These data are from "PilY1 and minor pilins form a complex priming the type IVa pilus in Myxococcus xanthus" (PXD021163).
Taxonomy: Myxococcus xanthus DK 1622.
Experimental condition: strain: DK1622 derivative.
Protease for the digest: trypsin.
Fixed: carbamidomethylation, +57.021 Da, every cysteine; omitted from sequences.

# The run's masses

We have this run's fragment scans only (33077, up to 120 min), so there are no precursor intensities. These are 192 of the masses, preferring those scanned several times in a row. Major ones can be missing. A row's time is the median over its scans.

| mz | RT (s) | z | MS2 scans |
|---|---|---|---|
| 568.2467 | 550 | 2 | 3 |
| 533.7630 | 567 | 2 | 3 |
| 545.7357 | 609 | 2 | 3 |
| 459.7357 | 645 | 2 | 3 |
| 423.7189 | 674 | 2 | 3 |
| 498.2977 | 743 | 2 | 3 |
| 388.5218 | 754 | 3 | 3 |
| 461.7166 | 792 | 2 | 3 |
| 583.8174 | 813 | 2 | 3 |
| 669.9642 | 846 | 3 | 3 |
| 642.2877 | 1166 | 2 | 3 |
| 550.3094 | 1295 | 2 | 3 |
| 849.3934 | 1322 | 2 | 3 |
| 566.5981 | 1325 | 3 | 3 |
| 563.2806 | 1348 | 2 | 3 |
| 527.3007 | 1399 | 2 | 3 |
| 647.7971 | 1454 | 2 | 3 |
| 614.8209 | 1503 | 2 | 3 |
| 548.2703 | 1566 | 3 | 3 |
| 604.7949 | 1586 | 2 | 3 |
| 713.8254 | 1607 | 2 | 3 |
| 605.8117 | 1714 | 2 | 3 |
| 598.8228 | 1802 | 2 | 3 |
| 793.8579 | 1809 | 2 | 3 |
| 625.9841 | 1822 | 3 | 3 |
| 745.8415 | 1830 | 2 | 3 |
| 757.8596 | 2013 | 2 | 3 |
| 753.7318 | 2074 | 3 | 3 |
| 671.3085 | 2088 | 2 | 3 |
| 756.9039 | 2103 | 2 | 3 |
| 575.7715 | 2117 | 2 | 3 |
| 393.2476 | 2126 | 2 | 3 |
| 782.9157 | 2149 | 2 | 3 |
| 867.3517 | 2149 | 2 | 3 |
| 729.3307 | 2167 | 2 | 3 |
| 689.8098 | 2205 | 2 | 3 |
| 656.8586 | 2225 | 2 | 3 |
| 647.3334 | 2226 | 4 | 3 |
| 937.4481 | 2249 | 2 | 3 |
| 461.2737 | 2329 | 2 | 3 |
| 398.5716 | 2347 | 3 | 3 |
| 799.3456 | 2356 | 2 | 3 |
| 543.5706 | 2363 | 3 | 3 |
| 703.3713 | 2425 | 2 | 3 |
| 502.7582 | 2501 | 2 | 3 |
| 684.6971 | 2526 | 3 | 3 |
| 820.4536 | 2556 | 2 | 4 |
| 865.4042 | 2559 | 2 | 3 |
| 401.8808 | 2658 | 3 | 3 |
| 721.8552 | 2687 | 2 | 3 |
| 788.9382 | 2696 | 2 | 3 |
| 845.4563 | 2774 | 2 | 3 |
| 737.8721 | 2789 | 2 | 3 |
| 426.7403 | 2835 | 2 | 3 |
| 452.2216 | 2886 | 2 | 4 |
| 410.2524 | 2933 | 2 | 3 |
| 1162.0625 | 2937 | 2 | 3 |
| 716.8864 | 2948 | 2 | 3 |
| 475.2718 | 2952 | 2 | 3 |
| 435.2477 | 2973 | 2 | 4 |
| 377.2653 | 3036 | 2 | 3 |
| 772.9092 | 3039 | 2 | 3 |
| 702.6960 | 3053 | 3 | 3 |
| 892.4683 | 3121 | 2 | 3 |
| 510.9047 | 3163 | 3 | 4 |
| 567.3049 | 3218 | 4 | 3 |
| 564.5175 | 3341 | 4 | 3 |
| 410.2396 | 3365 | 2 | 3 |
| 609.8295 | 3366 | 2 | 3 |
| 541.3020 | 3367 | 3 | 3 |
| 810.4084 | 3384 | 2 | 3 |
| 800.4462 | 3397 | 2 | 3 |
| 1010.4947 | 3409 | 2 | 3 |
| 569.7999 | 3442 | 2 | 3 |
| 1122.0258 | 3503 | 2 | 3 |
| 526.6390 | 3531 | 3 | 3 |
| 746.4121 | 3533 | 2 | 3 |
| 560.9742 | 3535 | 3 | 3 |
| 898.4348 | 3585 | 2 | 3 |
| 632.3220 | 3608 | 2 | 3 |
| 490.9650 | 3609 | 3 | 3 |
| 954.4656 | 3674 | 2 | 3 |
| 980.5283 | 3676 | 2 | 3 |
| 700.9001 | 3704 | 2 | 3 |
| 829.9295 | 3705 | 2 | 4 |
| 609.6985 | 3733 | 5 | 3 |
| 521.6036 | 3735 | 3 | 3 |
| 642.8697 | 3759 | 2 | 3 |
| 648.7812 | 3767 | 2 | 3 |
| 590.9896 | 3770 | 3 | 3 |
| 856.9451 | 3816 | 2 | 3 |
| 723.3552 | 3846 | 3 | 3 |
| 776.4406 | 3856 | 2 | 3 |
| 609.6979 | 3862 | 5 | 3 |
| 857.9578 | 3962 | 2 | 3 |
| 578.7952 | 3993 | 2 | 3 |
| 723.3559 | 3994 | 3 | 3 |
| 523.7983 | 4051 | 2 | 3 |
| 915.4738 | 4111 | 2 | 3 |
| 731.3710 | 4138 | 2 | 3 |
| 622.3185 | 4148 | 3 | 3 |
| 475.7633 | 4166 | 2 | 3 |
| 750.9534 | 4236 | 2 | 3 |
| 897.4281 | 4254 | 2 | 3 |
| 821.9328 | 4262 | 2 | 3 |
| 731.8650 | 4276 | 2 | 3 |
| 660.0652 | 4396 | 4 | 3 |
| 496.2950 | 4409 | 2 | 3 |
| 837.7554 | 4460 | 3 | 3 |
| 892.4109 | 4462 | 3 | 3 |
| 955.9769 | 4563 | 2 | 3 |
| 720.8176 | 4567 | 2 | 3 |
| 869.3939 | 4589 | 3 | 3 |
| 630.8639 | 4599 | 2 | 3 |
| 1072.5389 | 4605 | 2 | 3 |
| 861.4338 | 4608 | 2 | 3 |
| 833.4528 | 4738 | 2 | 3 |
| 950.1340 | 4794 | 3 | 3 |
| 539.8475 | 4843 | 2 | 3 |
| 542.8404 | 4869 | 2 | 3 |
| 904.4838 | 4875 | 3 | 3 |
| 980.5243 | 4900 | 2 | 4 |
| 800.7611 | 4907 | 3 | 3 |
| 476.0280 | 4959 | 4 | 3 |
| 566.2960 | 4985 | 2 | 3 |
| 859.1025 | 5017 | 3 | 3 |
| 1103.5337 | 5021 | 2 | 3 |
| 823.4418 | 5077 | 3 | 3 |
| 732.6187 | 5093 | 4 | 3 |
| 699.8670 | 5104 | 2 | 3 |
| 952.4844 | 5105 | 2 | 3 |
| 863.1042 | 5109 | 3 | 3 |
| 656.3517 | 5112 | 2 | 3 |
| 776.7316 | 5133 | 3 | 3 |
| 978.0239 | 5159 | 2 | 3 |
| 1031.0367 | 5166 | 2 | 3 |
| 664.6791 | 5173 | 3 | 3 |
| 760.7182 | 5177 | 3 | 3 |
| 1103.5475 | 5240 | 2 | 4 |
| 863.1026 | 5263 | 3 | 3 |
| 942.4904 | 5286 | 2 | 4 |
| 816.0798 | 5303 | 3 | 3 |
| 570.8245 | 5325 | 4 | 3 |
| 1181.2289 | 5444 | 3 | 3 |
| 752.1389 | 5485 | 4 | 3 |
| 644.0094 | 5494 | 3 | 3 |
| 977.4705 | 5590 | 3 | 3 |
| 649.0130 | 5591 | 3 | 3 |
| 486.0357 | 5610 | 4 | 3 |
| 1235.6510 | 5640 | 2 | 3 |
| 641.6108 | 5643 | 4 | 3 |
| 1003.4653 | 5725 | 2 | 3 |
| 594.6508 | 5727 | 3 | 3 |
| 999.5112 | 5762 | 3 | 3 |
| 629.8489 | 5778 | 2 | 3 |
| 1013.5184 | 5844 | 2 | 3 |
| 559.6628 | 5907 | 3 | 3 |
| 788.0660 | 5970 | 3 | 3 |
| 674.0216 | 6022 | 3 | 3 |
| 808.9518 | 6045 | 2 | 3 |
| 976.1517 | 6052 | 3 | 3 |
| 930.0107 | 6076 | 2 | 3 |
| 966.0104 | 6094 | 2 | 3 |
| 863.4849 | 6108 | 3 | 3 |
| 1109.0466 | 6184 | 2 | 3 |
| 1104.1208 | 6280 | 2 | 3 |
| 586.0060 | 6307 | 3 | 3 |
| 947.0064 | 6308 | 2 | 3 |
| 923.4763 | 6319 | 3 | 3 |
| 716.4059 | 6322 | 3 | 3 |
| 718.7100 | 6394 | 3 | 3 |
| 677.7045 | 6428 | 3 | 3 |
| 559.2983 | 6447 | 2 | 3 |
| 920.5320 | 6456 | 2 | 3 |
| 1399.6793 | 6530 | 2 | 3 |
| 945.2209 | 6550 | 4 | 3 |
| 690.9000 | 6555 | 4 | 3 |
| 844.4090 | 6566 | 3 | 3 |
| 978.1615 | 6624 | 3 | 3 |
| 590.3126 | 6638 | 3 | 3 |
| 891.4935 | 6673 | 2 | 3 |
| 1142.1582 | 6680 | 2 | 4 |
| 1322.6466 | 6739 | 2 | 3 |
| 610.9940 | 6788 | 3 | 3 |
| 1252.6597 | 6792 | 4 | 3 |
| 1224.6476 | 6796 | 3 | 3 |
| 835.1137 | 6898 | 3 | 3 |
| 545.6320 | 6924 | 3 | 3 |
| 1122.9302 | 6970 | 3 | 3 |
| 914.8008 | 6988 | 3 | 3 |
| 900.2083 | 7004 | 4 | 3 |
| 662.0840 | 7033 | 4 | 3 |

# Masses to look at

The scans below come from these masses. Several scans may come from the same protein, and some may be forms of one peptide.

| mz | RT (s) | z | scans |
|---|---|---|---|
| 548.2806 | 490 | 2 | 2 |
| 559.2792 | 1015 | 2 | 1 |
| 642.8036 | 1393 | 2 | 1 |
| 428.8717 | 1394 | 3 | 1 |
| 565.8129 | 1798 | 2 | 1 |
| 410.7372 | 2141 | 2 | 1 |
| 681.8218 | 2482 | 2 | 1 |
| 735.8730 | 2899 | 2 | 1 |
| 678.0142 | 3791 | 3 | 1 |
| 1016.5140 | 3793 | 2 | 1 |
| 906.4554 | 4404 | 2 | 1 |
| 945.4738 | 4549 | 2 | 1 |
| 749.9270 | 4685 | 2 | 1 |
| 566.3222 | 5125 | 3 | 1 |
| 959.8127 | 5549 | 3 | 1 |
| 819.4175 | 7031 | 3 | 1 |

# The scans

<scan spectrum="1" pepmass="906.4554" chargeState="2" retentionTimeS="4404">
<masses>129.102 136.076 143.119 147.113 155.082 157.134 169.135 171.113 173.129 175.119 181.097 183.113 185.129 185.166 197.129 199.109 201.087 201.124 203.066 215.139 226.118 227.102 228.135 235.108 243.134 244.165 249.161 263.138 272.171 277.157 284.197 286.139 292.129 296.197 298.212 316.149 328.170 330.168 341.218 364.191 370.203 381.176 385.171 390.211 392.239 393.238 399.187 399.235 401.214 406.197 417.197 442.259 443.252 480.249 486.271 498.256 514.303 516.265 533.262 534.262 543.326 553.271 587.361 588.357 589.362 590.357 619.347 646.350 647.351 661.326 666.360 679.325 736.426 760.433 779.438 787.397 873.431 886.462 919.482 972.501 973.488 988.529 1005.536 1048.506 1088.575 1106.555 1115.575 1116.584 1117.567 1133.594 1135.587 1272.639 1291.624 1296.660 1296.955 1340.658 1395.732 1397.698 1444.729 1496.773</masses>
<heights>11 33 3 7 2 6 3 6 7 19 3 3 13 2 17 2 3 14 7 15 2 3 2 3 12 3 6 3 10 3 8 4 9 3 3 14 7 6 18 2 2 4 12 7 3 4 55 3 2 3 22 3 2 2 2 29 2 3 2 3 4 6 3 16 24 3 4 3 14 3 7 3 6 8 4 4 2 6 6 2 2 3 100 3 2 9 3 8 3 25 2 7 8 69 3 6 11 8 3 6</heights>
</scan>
Candidate sequences:
* SDITVYQPELLYTGGR, good, 90%
Explained peaks: immonium Y = 136.076, internal TV-CO = 173.129, y1 = 175.119, internal TV-H2O = 183.113, internal IT-H2O = 197.129, internal PE-CO = 199.109, internal TV = 201.124, b2 = 203.066, internal IT = 215.139, internal QP = 226.118, internal PE = 227.102, internal EL = 243.134, internal VY = 263.138, internal YQ = 292.129, b3 = 316.149, internal DIT = 330.168, y4 = 390.211, b4-H2O = 399.187, b4 = 417.197, b5-H2O = 498.256, b5 = 516.265, y5 = 553.271, b6-H2O = 661.326, y6 = 666.360, b6 = 679.325, y7 = 779.438, y9 = 1005.536, y10-H2O = 1115.575, y10 = 1133.594, y11 = 1296.660, y12 = 1395.732, y13 = 1496.773

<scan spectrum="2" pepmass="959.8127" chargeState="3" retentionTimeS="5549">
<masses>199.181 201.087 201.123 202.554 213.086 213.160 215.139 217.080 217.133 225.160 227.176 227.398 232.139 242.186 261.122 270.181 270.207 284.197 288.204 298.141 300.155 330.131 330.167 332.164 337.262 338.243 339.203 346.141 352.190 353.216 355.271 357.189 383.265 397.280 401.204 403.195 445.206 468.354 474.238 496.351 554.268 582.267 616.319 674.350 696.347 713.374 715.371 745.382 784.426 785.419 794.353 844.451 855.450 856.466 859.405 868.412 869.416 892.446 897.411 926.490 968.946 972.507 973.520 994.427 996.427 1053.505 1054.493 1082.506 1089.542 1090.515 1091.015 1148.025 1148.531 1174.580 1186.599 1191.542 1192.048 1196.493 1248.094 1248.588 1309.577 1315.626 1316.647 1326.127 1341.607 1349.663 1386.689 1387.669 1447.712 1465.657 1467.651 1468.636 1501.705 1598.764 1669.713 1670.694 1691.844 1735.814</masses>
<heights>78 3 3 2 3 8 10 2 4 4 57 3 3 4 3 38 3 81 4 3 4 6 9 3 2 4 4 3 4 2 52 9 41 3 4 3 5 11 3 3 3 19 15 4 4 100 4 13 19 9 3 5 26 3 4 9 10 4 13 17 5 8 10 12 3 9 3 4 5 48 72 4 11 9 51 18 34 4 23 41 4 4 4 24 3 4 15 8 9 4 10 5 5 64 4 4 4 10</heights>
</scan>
Candidate sequences:
* LLGVLSDPFAEHPDAEPYAAAPPTWGR, firm, 99%
Explained peaks: a2 = 199.181, internal AE = 201.087, internal LS = 201.123, internal DP = 213.086, internal VL = 213.160, b2 = 227.176, y2 = 232.139, internal PY = 261.122, internal LGV = 270.181, b3 = 284.197, internal AEP = 298.141, y5-NH3^2 = 300.155, a4 = 355.271, y6^2 = 357.189, b4 = 383.265, internal PYAA = 403.195, internal PFAE = 445.206, a5 = 468.354, internal PYAAA = 474.238, b5 = 496.351, internal PFAEH = 582.267, y5 = 616.319, y6-NH3 = 696.347, y6 = 713.374, y8 = 855.450, y16-H2O^2 = 859.405, y16^2 = 868.412, y9 = 926.490, y10 = 1089.542, y20^2 = 1090.515, y20^2 isotope = 1091.015, y21^2 = 1148.025, y11 = 1186.599, y22^2 = 1191.542, y22^2 isotope = 1192.048, y23^2 = 1248.094, y23^2 isotope = 1248.588, y12 = 1315.626, y25^2 = 1326.127, y13 = 1386.689, y14 = 1501.705, y15 = 1598.764, b16 = 1691.844, y16 = 1735.814

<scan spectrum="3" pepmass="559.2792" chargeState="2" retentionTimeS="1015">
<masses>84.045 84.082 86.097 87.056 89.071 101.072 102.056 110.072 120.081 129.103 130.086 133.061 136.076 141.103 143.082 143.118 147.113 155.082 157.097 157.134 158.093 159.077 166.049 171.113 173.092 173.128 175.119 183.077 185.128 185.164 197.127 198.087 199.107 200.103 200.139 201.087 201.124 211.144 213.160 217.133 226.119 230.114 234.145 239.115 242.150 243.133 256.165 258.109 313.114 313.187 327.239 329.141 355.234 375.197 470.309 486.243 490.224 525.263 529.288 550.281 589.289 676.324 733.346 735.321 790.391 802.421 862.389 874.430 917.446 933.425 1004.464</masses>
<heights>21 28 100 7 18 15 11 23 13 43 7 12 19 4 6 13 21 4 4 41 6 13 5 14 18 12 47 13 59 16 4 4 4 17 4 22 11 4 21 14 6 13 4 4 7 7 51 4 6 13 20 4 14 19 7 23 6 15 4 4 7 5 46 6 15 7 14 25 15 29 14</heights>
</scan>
Candidate sequences:
* LAAEGSVDAER, firm, 99%
Explained peaks: immonium E-H2O = 84.045, immonium L/I = 86.097, immonium E = 102.056, a2 = 157.134, y1-NH3 = 158.093, y1 = 175.119, b2 = 185.128, b3 = 256.165, internal AEG = 258.109, y3 = 375.197, y4 = 490.224, y5 = 589.289, y6 = 676.324, y7 = 733.346, y8 = 862.389, y9 = 933.425, y10 = 1004.464

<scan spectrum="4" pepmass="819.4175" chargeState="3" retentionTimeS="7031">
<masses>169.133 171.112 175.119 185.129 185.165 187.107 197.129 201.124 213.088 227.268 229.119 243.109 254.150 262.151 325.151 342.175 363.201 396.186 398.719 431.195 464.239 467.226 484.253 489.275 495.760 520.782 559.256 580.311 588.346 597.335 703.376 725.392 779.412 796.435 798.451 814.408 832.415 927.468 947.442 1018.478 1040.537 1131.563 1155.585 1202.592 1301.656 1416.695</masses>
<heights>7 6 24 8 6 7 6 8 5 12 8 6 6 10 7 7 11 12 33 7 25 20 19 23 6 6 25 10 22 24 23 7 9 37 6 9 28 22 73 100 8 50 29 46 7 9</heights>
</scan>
Candidate sequences:
* QNVAAIQAMLDVAIADEDVNLSR, firm, 99%
Explained peaks: internal VA = 171.112, y1 = 175.119, internal AI = 185.129, internal LS = 201.124, internal LD = 229.119, b2 = 243.109, y2 = 262.151, b3-NH3 = 325.151, b3 = 342.175, b4-NH3 = 396.186, internal AMLD = 431.195, b5-NH3 = 467.226, b5 = 484.253, y4 = 489.275, b6-NH3 = 580.311, y5 = 588.346, b6 = 597.335, y6 = 703.376, b7 = 725.392, b8-NH3 = 779.412, b8 = 796.435, y7-H2O = 814.408, y7 = 832.415, b9 = 927.468, y8 = 947.442, y9 = 1018.478, b10 = 1040.537, y10 = 1131.563, b11 = 1155.585, y11 = 1202.592, y12 = 1301.656, y13 = 1416.695

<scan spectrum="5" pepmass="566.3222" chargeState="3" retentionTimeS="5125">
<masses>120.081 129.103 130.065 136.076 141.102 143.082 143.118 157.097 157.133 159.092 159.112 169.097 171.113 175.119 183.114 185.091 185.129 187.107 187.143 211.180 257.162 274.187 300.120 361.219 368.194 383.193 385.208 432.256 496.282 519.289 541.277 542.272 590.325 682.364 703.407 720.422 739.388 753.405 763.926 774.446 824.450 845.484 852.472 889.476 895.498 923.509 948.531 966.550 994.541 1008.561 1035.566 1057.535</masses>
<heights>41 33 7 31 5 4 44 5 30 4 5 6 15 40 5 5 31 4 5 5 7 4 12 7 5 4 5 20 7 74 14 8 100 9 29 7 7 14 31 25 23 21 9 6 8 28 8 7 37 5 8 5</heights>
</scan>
Candidate sequences:
* AVPREWLAALASASVR, firm, 99%
Explained peaks: internal AA = 143.082, a2 = 143.118, internal LA-CO = 157.133, immonium W = 159.092, internal SV-CO = 159.112, internal SV-H2O = 169.097, b2 = 171.113, y1 = 175.119, internal LA = 185.129, internal SV = 187.107, y2-NH3 = 257.162, y2 = 274.187, y3 = 361.219, y4 = 432.256, y5 = 519.289, y6 = 590.325, internal PREWL = 682.364, y7 = 703.407, b6 = 739.388, b15-NH3^2 = 753.405, y14^2 = 763.926, y8 = 774.446, y9 = 845.484, b7 = 852.472, b8 = 923.509, a9 = 966.550, b9 = 994.541

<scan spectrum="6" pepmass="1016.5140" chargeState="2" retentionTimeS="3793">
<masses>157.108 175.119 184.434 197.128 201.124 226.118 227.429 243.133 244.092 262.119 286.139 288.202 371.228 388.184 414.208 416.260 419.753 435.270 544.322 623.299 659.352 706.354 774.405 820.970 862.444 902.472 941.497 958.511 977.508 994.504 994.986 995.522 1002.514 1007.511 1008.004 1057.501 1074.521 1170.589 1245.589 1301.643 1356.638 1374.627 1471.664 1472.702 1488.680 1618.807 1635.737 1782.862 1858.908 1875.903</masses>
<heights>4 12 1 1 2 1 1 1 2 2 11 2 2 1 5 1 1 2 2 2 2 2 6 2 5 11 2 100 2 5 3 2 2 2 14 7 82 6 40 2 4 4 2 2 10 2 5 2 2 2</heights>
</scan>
Candidate sequences:
* RQEFTTVPDPANPGSFIR, good, 90%
Explained peaks: y1-H2O = 157.108, y1 = 175.119, internal VP = 197.128, internal TV = 201.124, y2 = 288.202, b3 = 414.208, y3 = 435.270, y6-NH3 = 659.352, b7 = 862.444, b8-H2O = 941.497, y9 = 958.511, precursor-H2O^2 = 1007.511, precursor-NH3^2 = 1008.004, b9-NH3 = 1057.501, b9 = 1074.521, y11 = 1170.589, b12 = 1356.638, y15 = 1618.807, y17-NH3 = 1858.908, y17 = 1875.903

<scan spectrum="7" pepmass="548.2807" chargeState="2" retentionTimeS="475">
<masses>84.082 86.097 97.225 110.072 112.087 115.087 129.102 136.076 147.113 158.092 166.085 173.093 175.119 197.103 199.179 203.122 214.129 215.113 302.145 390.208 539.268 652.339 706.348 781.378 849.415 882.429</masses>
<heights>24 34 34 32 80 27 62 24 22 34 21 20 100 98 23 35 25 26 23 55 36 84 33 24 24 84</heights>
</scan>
Candidate sequences:
* GRTEYVASGR, firm, 99%
Explained peaks: immonium R-NH3 = 112.087, immonium Y = 136.076, y1-NH3 = 158.092, y1 = 175.119, b2-NH3 = 197.103, b2 = 214.129, y2-NH3 = 215.113, y3-NH3 = 302.145, y4 = 390.208, precursor-H2O^2 = 539.268, y6 = 652.339, b6 = 706.348, y7 = 781.378, y8 = 882.429

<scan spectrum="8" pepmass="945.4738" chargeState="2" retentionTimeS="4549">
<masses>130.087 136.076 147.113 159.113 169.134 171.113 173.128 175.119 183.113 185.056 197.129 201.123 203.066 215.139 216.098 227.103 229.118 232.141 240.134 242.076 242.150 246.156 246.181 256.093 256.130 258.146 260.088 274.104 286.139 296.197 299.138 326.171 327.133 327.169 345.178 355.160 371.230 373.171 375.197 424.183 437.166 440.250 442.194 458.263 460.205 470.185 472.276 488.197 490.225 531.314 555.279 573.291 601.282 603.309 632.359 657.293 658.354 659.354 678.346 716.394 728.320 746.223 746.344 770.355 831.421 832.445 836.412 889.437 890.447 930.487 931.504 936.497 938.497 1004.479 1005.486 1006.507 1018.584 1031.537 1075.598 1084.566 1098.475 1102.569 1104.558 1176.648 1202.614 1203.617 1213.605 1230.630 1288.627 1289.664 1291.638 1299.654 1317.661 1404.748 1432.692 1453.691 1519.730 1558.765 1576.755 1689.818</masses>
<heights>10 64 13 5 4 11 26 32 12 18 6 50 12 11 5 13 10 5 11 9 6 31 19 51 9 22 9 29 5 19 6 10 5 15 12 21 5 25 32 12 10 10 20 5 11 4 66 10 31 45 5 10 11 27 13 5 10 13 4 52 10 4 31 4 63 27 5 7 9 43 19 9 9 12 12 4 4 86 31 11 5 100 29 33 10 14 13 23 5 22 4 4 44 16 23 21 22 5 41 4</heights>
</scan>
Candidate sequences:
* ISLGSDSQATVDLLDEAR, firm, 99%
Explained peaks: internal LG = 171.113, a2 = 173.128, y1 = 175.119, b2-H2O = 183.113, b2 = 201.123, internal SQ = 216.098, internal DL = 229.118, internal SLG-H2O = 240.134, internal GSD-H2O = 242.076, y2 = 246.156, internal SLG = 258.146, internal GSD = 260.088, b3-H2O = 296.197, internal SLGS = 345.178, b4 = 371.230, internal LGSD = 373.171, y3 = 375.197, b5-H2O = 440.250, b5 = 458.263, y4 = 490.225, b6-H2O = 555.279, b6 = 573.291, y5 = 603.309, y6 = 716.394, y7 = 831.421, y16-H2O^2 = 836.412, y8 = 930.487, y9 = 1031.537, y10-H2O = 1084.566, y10 = 1102.569, y11-NH3 = 1213.605, y11 = 1230.630, y12-H2O = 1299.654, y12 = 1317.661, y13 = 1432.692, y14 = 1519.730, y15 = 1576.755, y16 = 1689.818
Probable second peptide in the scan: DSAYYSVVDTEWPEVK (2+, m/z 944.44): y1 = 147.113, b2 = 203.066, y2 = 246.181, b3 = 274.104, b4 = 437.166, y4 = 472.276, y5 = 658.354

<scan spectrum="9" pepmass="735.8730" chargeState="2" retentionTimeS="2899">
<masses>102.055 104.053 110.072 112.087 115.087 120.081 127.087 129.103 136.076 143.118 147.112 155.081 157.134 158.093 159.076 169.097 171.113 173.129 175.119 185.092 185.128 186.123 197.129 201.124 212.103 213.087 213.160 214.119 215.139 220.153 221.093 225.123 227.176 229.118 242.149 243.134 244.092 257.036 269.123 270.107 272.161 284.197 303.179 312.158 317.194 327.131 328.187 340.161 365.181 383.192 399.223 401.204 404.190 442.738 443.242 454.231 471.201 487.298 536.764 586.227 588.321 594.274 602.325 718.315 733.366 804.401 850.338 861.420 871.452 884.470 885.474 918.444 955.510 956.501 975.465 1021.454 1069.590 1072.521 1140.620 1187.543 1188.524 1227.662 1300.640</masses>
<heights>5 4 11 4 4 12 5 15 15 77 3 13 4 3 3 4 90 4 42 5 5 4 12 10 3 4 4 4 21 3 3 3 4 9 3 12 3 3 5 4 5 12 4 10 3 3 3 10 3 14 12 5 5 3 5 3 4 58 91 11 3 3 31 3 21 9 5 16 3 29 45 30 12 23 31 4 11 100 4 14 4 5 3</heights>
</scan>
Candidate sequences:
* AVLDPGGGAMDGLAAR, firm, 99%
Explained peaks: immonium M = 104.053, immonium R-NH3 = 112.087, internal PG-CO = 127.087, a2 = 143.118, internal PG = 155.081, internal LA-CO = 157.134, y1-NH3 = 158.093, b2 = 171.113, y1 = 175.119, internal DP-CO = 185.092, internal LA = 185.128, internal LD-CO = 201.124, internal PGG = 212.103, internal DP = 213.087, internal VL = 213.160, internal LD = 229.118, internal GLA = 242.149, internal PGGG = 269.123, internal DPG = 270.107, b3 = 284.197, y3 = 317.194, internal DPGG = 327.131, internal VLD = 328.187, internal PGGGA = 340.161, internal LDPG = 383.192, b4 = 399.223, internal PGGGAM = 471.201, y5 = 487.298, y12^2 = 536.764, y13^2 = 594.274, y6 = 602.325, y7 = 733.366, y8 = 804.401, y9 = 861.420, y10 = 918.444, y11 = 975.465, y12 = 1072.521, y13 = 1187.543, y14 = 1300.640

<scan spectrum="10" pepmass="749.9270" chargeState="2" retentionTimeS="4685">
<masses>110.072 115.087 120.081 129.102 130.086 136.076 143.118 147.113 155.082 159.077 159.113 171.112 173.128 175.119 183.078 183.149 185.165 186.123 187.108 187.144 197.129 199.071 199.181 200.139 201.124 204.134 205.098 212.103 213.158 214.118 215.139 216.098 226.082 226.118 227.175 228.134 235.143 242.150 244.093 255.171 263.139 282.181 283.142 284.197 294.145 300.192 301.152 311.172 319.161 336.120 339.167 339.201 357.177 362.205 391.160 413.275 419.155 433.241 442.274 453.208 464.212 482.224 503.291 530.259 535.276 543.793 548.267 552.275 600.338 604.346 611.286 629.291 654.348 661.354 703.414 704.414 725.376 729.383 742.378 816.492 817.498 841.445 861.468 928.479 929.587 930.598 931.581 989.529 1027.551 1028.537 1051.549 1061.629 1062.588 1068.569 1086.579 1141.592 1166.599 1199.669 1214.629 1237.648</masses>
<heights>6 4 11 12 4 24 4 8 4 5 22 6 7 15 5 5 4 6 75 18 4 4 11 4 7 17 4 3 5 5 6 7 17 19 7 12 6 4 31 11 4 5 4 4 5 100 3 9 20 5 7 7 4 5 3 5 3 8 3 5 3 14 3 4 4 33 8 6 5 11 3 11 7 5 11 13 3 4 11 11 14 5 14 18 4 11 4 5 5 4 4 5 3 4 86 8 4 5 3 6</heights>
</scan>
Candidate sequences:
* SVLLPQLSLDASAGK, tentative, 50%
* SVLLPQISLDASAGK, tentative, 50%
Leucine and isoleucine cannot be told apart here.
Explained peaks for the leading candidate: y1-H2O = 129.102, y1-NH3 = 130.086, y1 = 147.113, internal AS = 159.077, a2 = 159.113, internal LS-CO = 173.128, internal VL-CO = 185.165, y2-H2O = 186.123, b2 = 187.108, internal LL-CO = 199.181, internal LS = 201.124, y2 = 204.134, internal VL = 213.158, internal SAG = 216.098, internal PQ = 226.118, internal LL = 227.175, internal QL = 242.150, b3-H2O = 282.181, b3 = 300.192, internal LPQ = 339.201, y4 = 362.205, b4 = 413.275, y5 = 433.241, y6-H2O = 530.259, y11-NH3^2 = 535.276, y11^2 = 543.793, y6 = 548.267, y12^2 = 600.338, internal PQLSLD = 654.348, y7 = 661.354, y9 = 861.468, y10 = 989.529, y11-H2O = 1068.569, y11 = 1086.579, y12 = 1199.669

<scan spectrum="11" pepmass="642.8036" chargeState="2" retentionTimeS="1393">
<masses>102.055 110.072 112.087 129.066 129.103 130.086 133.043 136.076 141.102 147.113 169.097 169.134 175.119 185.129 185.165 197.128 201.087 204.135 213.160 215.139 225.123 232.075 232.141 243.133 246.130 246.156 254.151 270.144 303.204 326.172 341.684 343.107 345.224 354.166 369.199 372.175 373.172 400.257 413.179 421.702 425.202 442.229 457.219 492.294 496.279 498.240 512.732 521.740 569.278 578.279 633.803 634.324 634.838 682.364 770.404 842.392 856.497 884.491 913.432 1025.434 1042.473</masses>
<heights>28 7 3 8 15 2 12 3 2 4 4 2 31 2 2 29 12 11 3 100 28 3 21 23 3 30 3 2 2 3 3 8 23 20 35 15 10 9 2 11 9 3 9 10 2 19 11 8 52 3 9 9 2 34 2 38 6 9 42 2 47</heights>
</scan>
Candidate sequences:
* EIEACLAEHGR, firm, 99%
Explained peaks: a1 = 102.055, immonium H = 110.072, immonium R-NH3 = 112.087, immonium C(cam) = 133.043, y1 = 175.119, internal LA = 185.129, internal EA = 201.087, a2 = 215.139, b2-H2O = 225.123, internal AC = 232.075, y2 = 232.141, b2 = 243.133, y6^2 = 341.684, b3-H2O = 354.166, y3 = 369.199, b3 = 372.175, y7^2 = 421.702, b4-H2O = 425.202, y8^2 = 457.219, y4 = 498.240, y9-H2O^2 = 512.732, y9^2 = 521.740, y5 = 569.278, y10^2 = 578.279, precursor-H2O^2 = 633.803, y6 = 682.364, y7 = 842.392, y8 = 913.432, y9 = 1042.473

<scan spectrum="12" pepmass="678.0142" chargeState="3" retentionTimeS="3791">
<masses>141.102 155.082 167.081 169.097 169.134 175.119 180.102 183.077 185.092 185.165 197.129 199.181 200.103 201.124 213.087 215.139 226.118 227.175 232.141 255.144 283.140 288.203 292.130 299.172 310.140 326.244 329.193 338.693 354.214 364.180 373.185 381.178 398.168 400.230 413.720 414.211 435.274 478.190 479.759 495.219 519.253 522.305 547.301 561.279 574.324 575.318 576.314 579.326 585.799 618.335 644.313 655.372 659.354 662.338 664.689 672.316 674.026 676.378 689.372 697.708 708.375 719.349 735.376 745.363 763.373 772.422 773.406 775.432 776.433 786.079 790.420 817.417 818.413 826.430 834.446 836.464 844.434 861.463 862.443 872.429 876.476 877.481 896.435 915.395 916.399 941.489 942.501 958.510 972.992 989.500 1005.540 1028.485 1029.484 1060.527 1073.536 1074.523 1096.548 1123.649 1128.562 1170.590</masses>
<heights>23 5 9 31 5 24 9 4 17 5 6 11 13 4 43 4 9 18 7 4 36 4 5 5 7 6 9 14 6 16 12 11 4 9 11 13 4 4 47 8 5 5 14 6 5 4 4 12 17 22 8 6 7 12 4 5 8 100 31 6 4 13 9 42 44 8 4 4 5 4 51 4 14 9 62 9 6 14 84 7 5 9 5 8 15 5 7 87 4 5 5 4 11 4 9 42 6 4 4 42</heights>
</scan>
The same neutral mass as scan 6, in a different charge state and at about the same time. Recurring here: scan 6's b3, b7, b9, y1, y2, y3, y9 and y11.
Candidate sequences:
* RQEFTTVPDPANPGSFIR, firm, 99%
Explained peaks: internal PA-CO = 141.102, internal PG = 155.082, internal PA = 169.097, internal VP-CO = 169.134, y1 = 175.119, internal PD-CO = 185.092, internal VP = 197.129, internal TV = 201.124, internal PD = 213.087, internal PAN = 283.140, y2 = 288.203, internal GSF = 292.130, internal PDP = 310.140, y6^2 = 338.693, b6-H2O^2 = 373.185, internal PDPA = 381.178, internal DPAN = 398.168, b3 = 414.211, y3 = 435.274, y9^2 = 479.759, internal PDPAN = 495.219, y4 = 522.305, b4 = 561.279, y5 = 579.326, y11^2 = 585.799, b5-H2O = 644.313, y6-NH3 = 659.354, y6 = 676.378, a6 = 735.376, b6-H2O = 745.363, b6 = 763.373, y7 = 790.420, a7 = 834.446, b7-H2O = 844.434, y8 = 861.463, b7 = 862.443, b8-H2O = 941.489, y9 = 958.510, y10 = 1073.536, b9 = 1074.523, y11 = 1170.590
Probable second peptide in the scan: DAYQTLSSLAER (2+, m/z 677.34): b4 = 478.190, y5 = 575.318, y7 = 775.432, y8 = 876.476

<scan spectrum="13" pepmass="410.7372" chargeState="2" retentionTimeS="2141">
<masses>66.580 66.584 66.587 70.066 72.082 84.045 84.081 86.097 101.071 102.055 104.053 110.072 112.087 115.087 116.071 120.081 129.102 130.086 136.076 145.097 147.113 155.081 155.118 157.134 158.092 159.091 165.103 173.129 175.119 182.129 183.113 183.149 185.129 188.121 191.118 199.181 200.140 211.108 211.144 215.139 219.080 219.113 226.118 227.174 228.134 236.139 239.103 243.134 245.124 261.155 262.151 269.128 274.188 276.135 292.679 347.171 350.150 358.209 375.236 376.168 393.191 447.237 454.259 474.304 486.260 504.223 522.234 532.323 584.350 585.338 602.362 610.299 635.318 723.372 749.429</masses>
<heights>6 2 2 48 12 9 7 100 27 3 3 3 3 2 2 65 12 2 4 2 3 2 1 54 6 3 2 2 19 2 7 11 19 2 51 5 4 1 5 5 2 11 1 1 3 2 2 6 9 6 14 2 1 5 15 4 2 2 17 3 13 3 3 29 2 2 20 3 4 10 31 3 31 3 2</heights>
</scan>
Candidate sequences:
* AFQVLSR, firm, 99%
Explained peaks: immonium V = 72.082, immonium Q-NH3 = 84.045, immonium L/I = 86.097, immonium Q = 101.071, immonium R-NH3 = 112.087, immonium F = 120.081, y1-NH3 = 158.092, y1 = 175.119, a2 = 191.118, internal QV-CO = 200.140, b2 = 219.113, internal QV = 228.134, y2-NH3 = 245.124, y2 = 262.151, internal FQ = 276.135, y5-H2O^2 = 292.679, b3 = 347.171, y3-NH3 = 358.209, y3 = 375.236, y4 = 474.304, y5-H2O = 584.350, y5-NH3 = 585.338, y5 = 602.362, y6 = 749.429

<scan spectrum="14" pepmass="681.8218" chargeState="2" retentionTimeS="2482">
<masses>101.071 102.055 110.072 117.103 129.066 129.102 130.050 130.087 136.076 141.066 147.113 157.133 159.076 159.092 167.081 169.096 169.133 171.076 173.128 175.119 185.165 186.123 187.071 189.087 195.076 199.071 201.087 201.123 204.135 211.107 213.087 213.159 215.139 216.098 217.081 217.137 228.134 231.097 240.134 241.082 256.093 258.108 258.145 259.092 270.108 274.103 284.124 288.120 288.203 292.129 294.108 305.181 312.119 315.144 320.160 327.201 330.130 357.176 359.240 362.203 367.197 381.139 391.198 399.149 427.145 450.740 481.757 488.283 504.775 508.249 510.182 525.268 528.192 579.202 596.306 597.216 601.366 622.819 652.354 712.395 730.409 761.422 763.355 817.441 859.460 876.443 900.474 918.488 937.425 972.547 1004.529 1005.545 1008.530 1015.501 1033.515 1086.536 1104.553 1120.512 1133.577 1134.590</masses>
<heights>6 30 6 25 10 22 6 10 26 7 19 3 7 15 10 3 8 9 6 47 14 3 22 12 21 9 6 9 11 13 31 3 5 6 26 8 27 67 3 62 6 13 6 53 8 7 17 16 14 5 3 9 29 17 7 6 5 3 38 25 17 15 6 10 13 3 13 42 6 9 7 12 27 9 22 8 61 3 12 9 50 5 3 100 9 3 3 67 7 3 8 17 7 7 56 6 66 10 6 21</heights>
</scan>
Candidate sequences:
* EEADTSELEAIR, firm, 99%
Explained peaks: a1 = 102.055, internal AD-CO = 159.076, internal TS-H2O = 171.076, y1 = 175.119, internal AD = 187.071, internal TS = 189.087, internal DT-H2O = 199.071, internal EA = 201.087, internal DT = 217.081, a2 = 231.097, b2-H2O = 241.082, b2 = 259.092, internal ADT-H2O = 270.108, internal ADT = 288.120, y2 = 288.203, b3-H2O = 312.119, b3 = 330.130, y3 = 359.240, b4-H2O = 427.145, y8-H2O^2 = 450.740, y4 = 488.283, b5-H2O = 528.192, y5 = 601.366, y6-H2O = 712.395, y6 = 730.409, y7 = 817.441, y8-H2O = 900.474, y8 = 918.488, y9-H2O = 1015.501, y9 = 1033.515, y10-H2O = 1086.536, y10 = 1104.553

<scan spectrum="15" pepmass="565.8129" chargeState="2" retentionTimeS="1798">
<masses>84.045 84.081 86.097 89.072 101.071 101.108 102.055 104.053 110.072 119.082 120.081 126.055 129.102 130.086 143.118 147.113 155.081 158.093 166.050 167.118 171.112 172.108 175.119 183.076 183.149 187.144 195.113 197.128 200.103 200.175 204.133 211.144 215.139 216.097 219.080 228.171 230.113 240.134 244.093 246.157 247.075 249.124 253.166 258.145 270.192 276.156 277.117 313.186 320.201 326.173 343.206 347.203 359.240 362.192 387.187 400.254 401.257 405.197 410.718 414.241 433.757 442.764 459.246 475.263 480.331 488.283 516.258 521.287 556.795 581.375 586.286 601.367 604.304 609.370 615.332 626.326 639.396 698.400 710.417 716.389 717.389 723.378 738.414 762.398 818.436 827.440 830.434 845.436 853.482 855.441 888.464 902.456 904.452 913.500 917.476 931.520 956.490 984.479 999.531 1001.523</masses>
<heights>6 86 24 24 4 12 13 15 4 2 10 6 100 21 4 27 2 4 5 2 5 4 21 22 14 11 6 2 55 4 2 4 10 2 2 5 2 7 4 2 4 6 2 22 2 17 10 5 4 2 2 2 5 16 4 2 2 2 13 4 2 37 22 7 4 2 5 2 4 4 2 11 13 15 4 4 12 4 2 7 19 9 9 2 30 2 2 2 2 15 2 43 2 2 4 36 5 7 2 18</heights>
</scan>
Candidate sequences:
* AQLTLEQTAR, firm, 99%
Explained peaks: immonium E-H2O = 84.045, immonium L/I = 86.097, immonium Q = 101.071, immonium E = 102.055, y1-NH3 = 158.093, a2 = 172.108, y1 = 175.119, b2-NH3 = 183.076, b2 = 200.103, y2 = 246.157, b3 = 313.186, y3 = 347.203, y4 = 475.263, y9-H2O^2 = 521.287, y5 = 604.304, y6 = 717.389, y7 = 818.436, y8 = 931.520
Probable second peptide in the scan: MDIRPIEEK (2+, m/z 565.80): y1 = 147.113, b2 = 247.075, y2 = 276.156, y3 = 405.197, b4 = 516.258, y5 = 615.332, b7 = 855.441, b8 = 984.479

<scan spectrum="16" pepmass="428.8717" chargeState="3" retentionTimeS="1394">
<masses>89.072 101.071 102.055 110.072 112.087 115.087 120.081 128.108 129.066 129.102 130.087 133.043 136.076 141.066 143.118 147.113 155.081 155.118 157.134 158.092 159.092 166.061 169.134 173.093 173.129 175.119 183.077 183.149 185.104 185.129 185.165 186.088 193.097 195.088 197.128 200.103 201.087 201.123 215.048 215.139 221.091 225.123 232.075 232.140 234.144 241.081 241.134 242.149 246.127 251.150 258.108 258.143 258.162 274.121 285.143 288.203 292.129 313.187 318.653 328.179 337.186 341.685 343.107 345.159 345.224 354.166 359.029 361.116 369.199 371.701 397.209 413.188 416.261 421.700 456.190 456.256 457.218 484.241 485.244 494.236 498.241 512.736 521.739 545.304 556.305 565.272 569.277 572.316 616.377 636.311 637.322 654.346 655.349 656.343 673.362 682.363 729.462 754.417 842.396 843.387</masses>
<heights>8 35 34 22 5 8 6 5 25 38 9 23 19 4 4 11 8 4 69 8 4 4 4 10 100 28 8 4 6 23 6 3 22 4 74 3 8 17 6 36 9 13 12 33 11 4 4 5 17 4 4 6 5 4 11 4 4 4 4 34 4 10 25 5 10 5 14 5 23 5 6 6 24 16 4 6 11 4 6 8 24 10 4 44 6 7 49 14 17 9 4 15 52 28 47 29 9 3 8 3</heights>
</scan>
Same neutral mass as scan 11, in a different charge state and at about the same time. The peaks in common include that scan's y4, y5, y6, y6^2, y7, y7^2, y8^2 and y9^2.
Candidate sequences:
* EIEACLAEHGR, firm, 99%
Explained peaks: a1 = 102.055, immonium H = 110.072, immonium R-NH3 = 112.087, immonium C(cam) = 133.043, y1-NH3 = 158.092, y1 = 175.119, y3^2 = 185.104, a2 = 215.139, b2-H2O = 225.123, y2 = 232.140, y5^2 = 285.143, y6^2 = 341.685, internal EAC-H2O = 343.107, internal ACL = 345.159, b3-H2O = 354.166, internal EAC = 361.116, y3 = 369.199, y7-NH3^2 = 413.188, y7^2 = 421.700, y8^2 = 457.218, y4 = 498.241, y9-H2O^2 = 512.736, y9^2 = 521.739, y5 = 569.277, y6 = 682.363, y7 = 842.396
Probable second peptide in the scan: TVGLSYSK (2+, m/z 427.73): y1 = 147.113, b2 = 201.123, y2 = 234.144, b3 = 258.143, y3 = 397.209, y4 = 484.241, y6 = 654.346

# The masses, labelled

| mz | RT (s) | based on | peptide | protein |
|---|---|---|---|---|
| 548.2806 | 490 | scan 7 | GRTEYVASGR | hutF |
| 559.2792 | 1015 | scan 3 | LAAEGSVDAER | ydiU |
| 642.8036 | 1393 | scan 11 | EIEACLAEHGR | hutF |
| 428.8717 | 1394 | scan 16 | EIEACLAEHGR | hutF |
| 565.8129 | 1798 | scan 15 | AQLTLEQTAR | Outer membrane efflux protein (Q1D4S2) |
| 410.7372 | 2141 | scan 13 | AFQVLSR | hutF |
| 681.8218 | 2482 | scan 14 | EEADTSELEAIR | Outer membrane efflux protein (Q1D4S2) |
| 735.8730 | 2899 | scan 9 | AVLDPGGGAMDGLAAR | hutF |
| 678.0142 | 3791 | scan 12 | RQEFTTVPDPANPGSFIR | Outer membrane efflux protein (Q1D4S2) |
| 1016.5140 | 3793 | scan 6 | RQEFTTVPDPANPGSFIR | Outer membrane efflux protein (Q1D4S2) |
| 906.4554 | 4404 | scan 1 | SDITVYQPELLYTGGR | hutF |
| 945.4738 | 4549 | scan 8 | ISLGSDSQATVDLLDEAR | hutF |
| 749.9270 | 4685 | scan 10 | SVLLPQLSLDASAGK (I or L uncertain) | Outer membrane efflux protein (Q1D4S2) |
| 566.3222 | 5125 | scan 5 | AVPREWLAALASASVR | hutF |
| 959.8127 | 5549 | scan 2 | LLGVLSDPFAEHPDAEPYAAAPPTWGR | ydiU |
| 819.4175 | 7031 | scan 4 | QNVAAIQAMLDVAIADEDVNLSR | Outer membrane efflux protein (Q1D4S2) |

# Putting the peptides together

- Scans 1, 5, 7, 8, 9, 11, 13 and 16: 7 peptides of Formiminoglutamate deiminase (hutF, Q1DDK2). These scans cover residues 2-17, 70-79, 217-232, 246-256, 322-339, 353-368 and 452-458 of its 462 residues.
- Scans 2 and 3: 2 peptides of Protein nucleotidyltransferase YdiU (ydiU, Q1DDZ9). These scans cover residues 408-418 and 454-480 of its 488 residues.
- Scans 4, 6, 10, 12, 14 and 15: 5 peptides of Outer membrane efflux protein (MXAN_4176, Q1D4S2). These scans cover residues 32-69, 75-92, 140-151 and 347-356 of its 448 residues.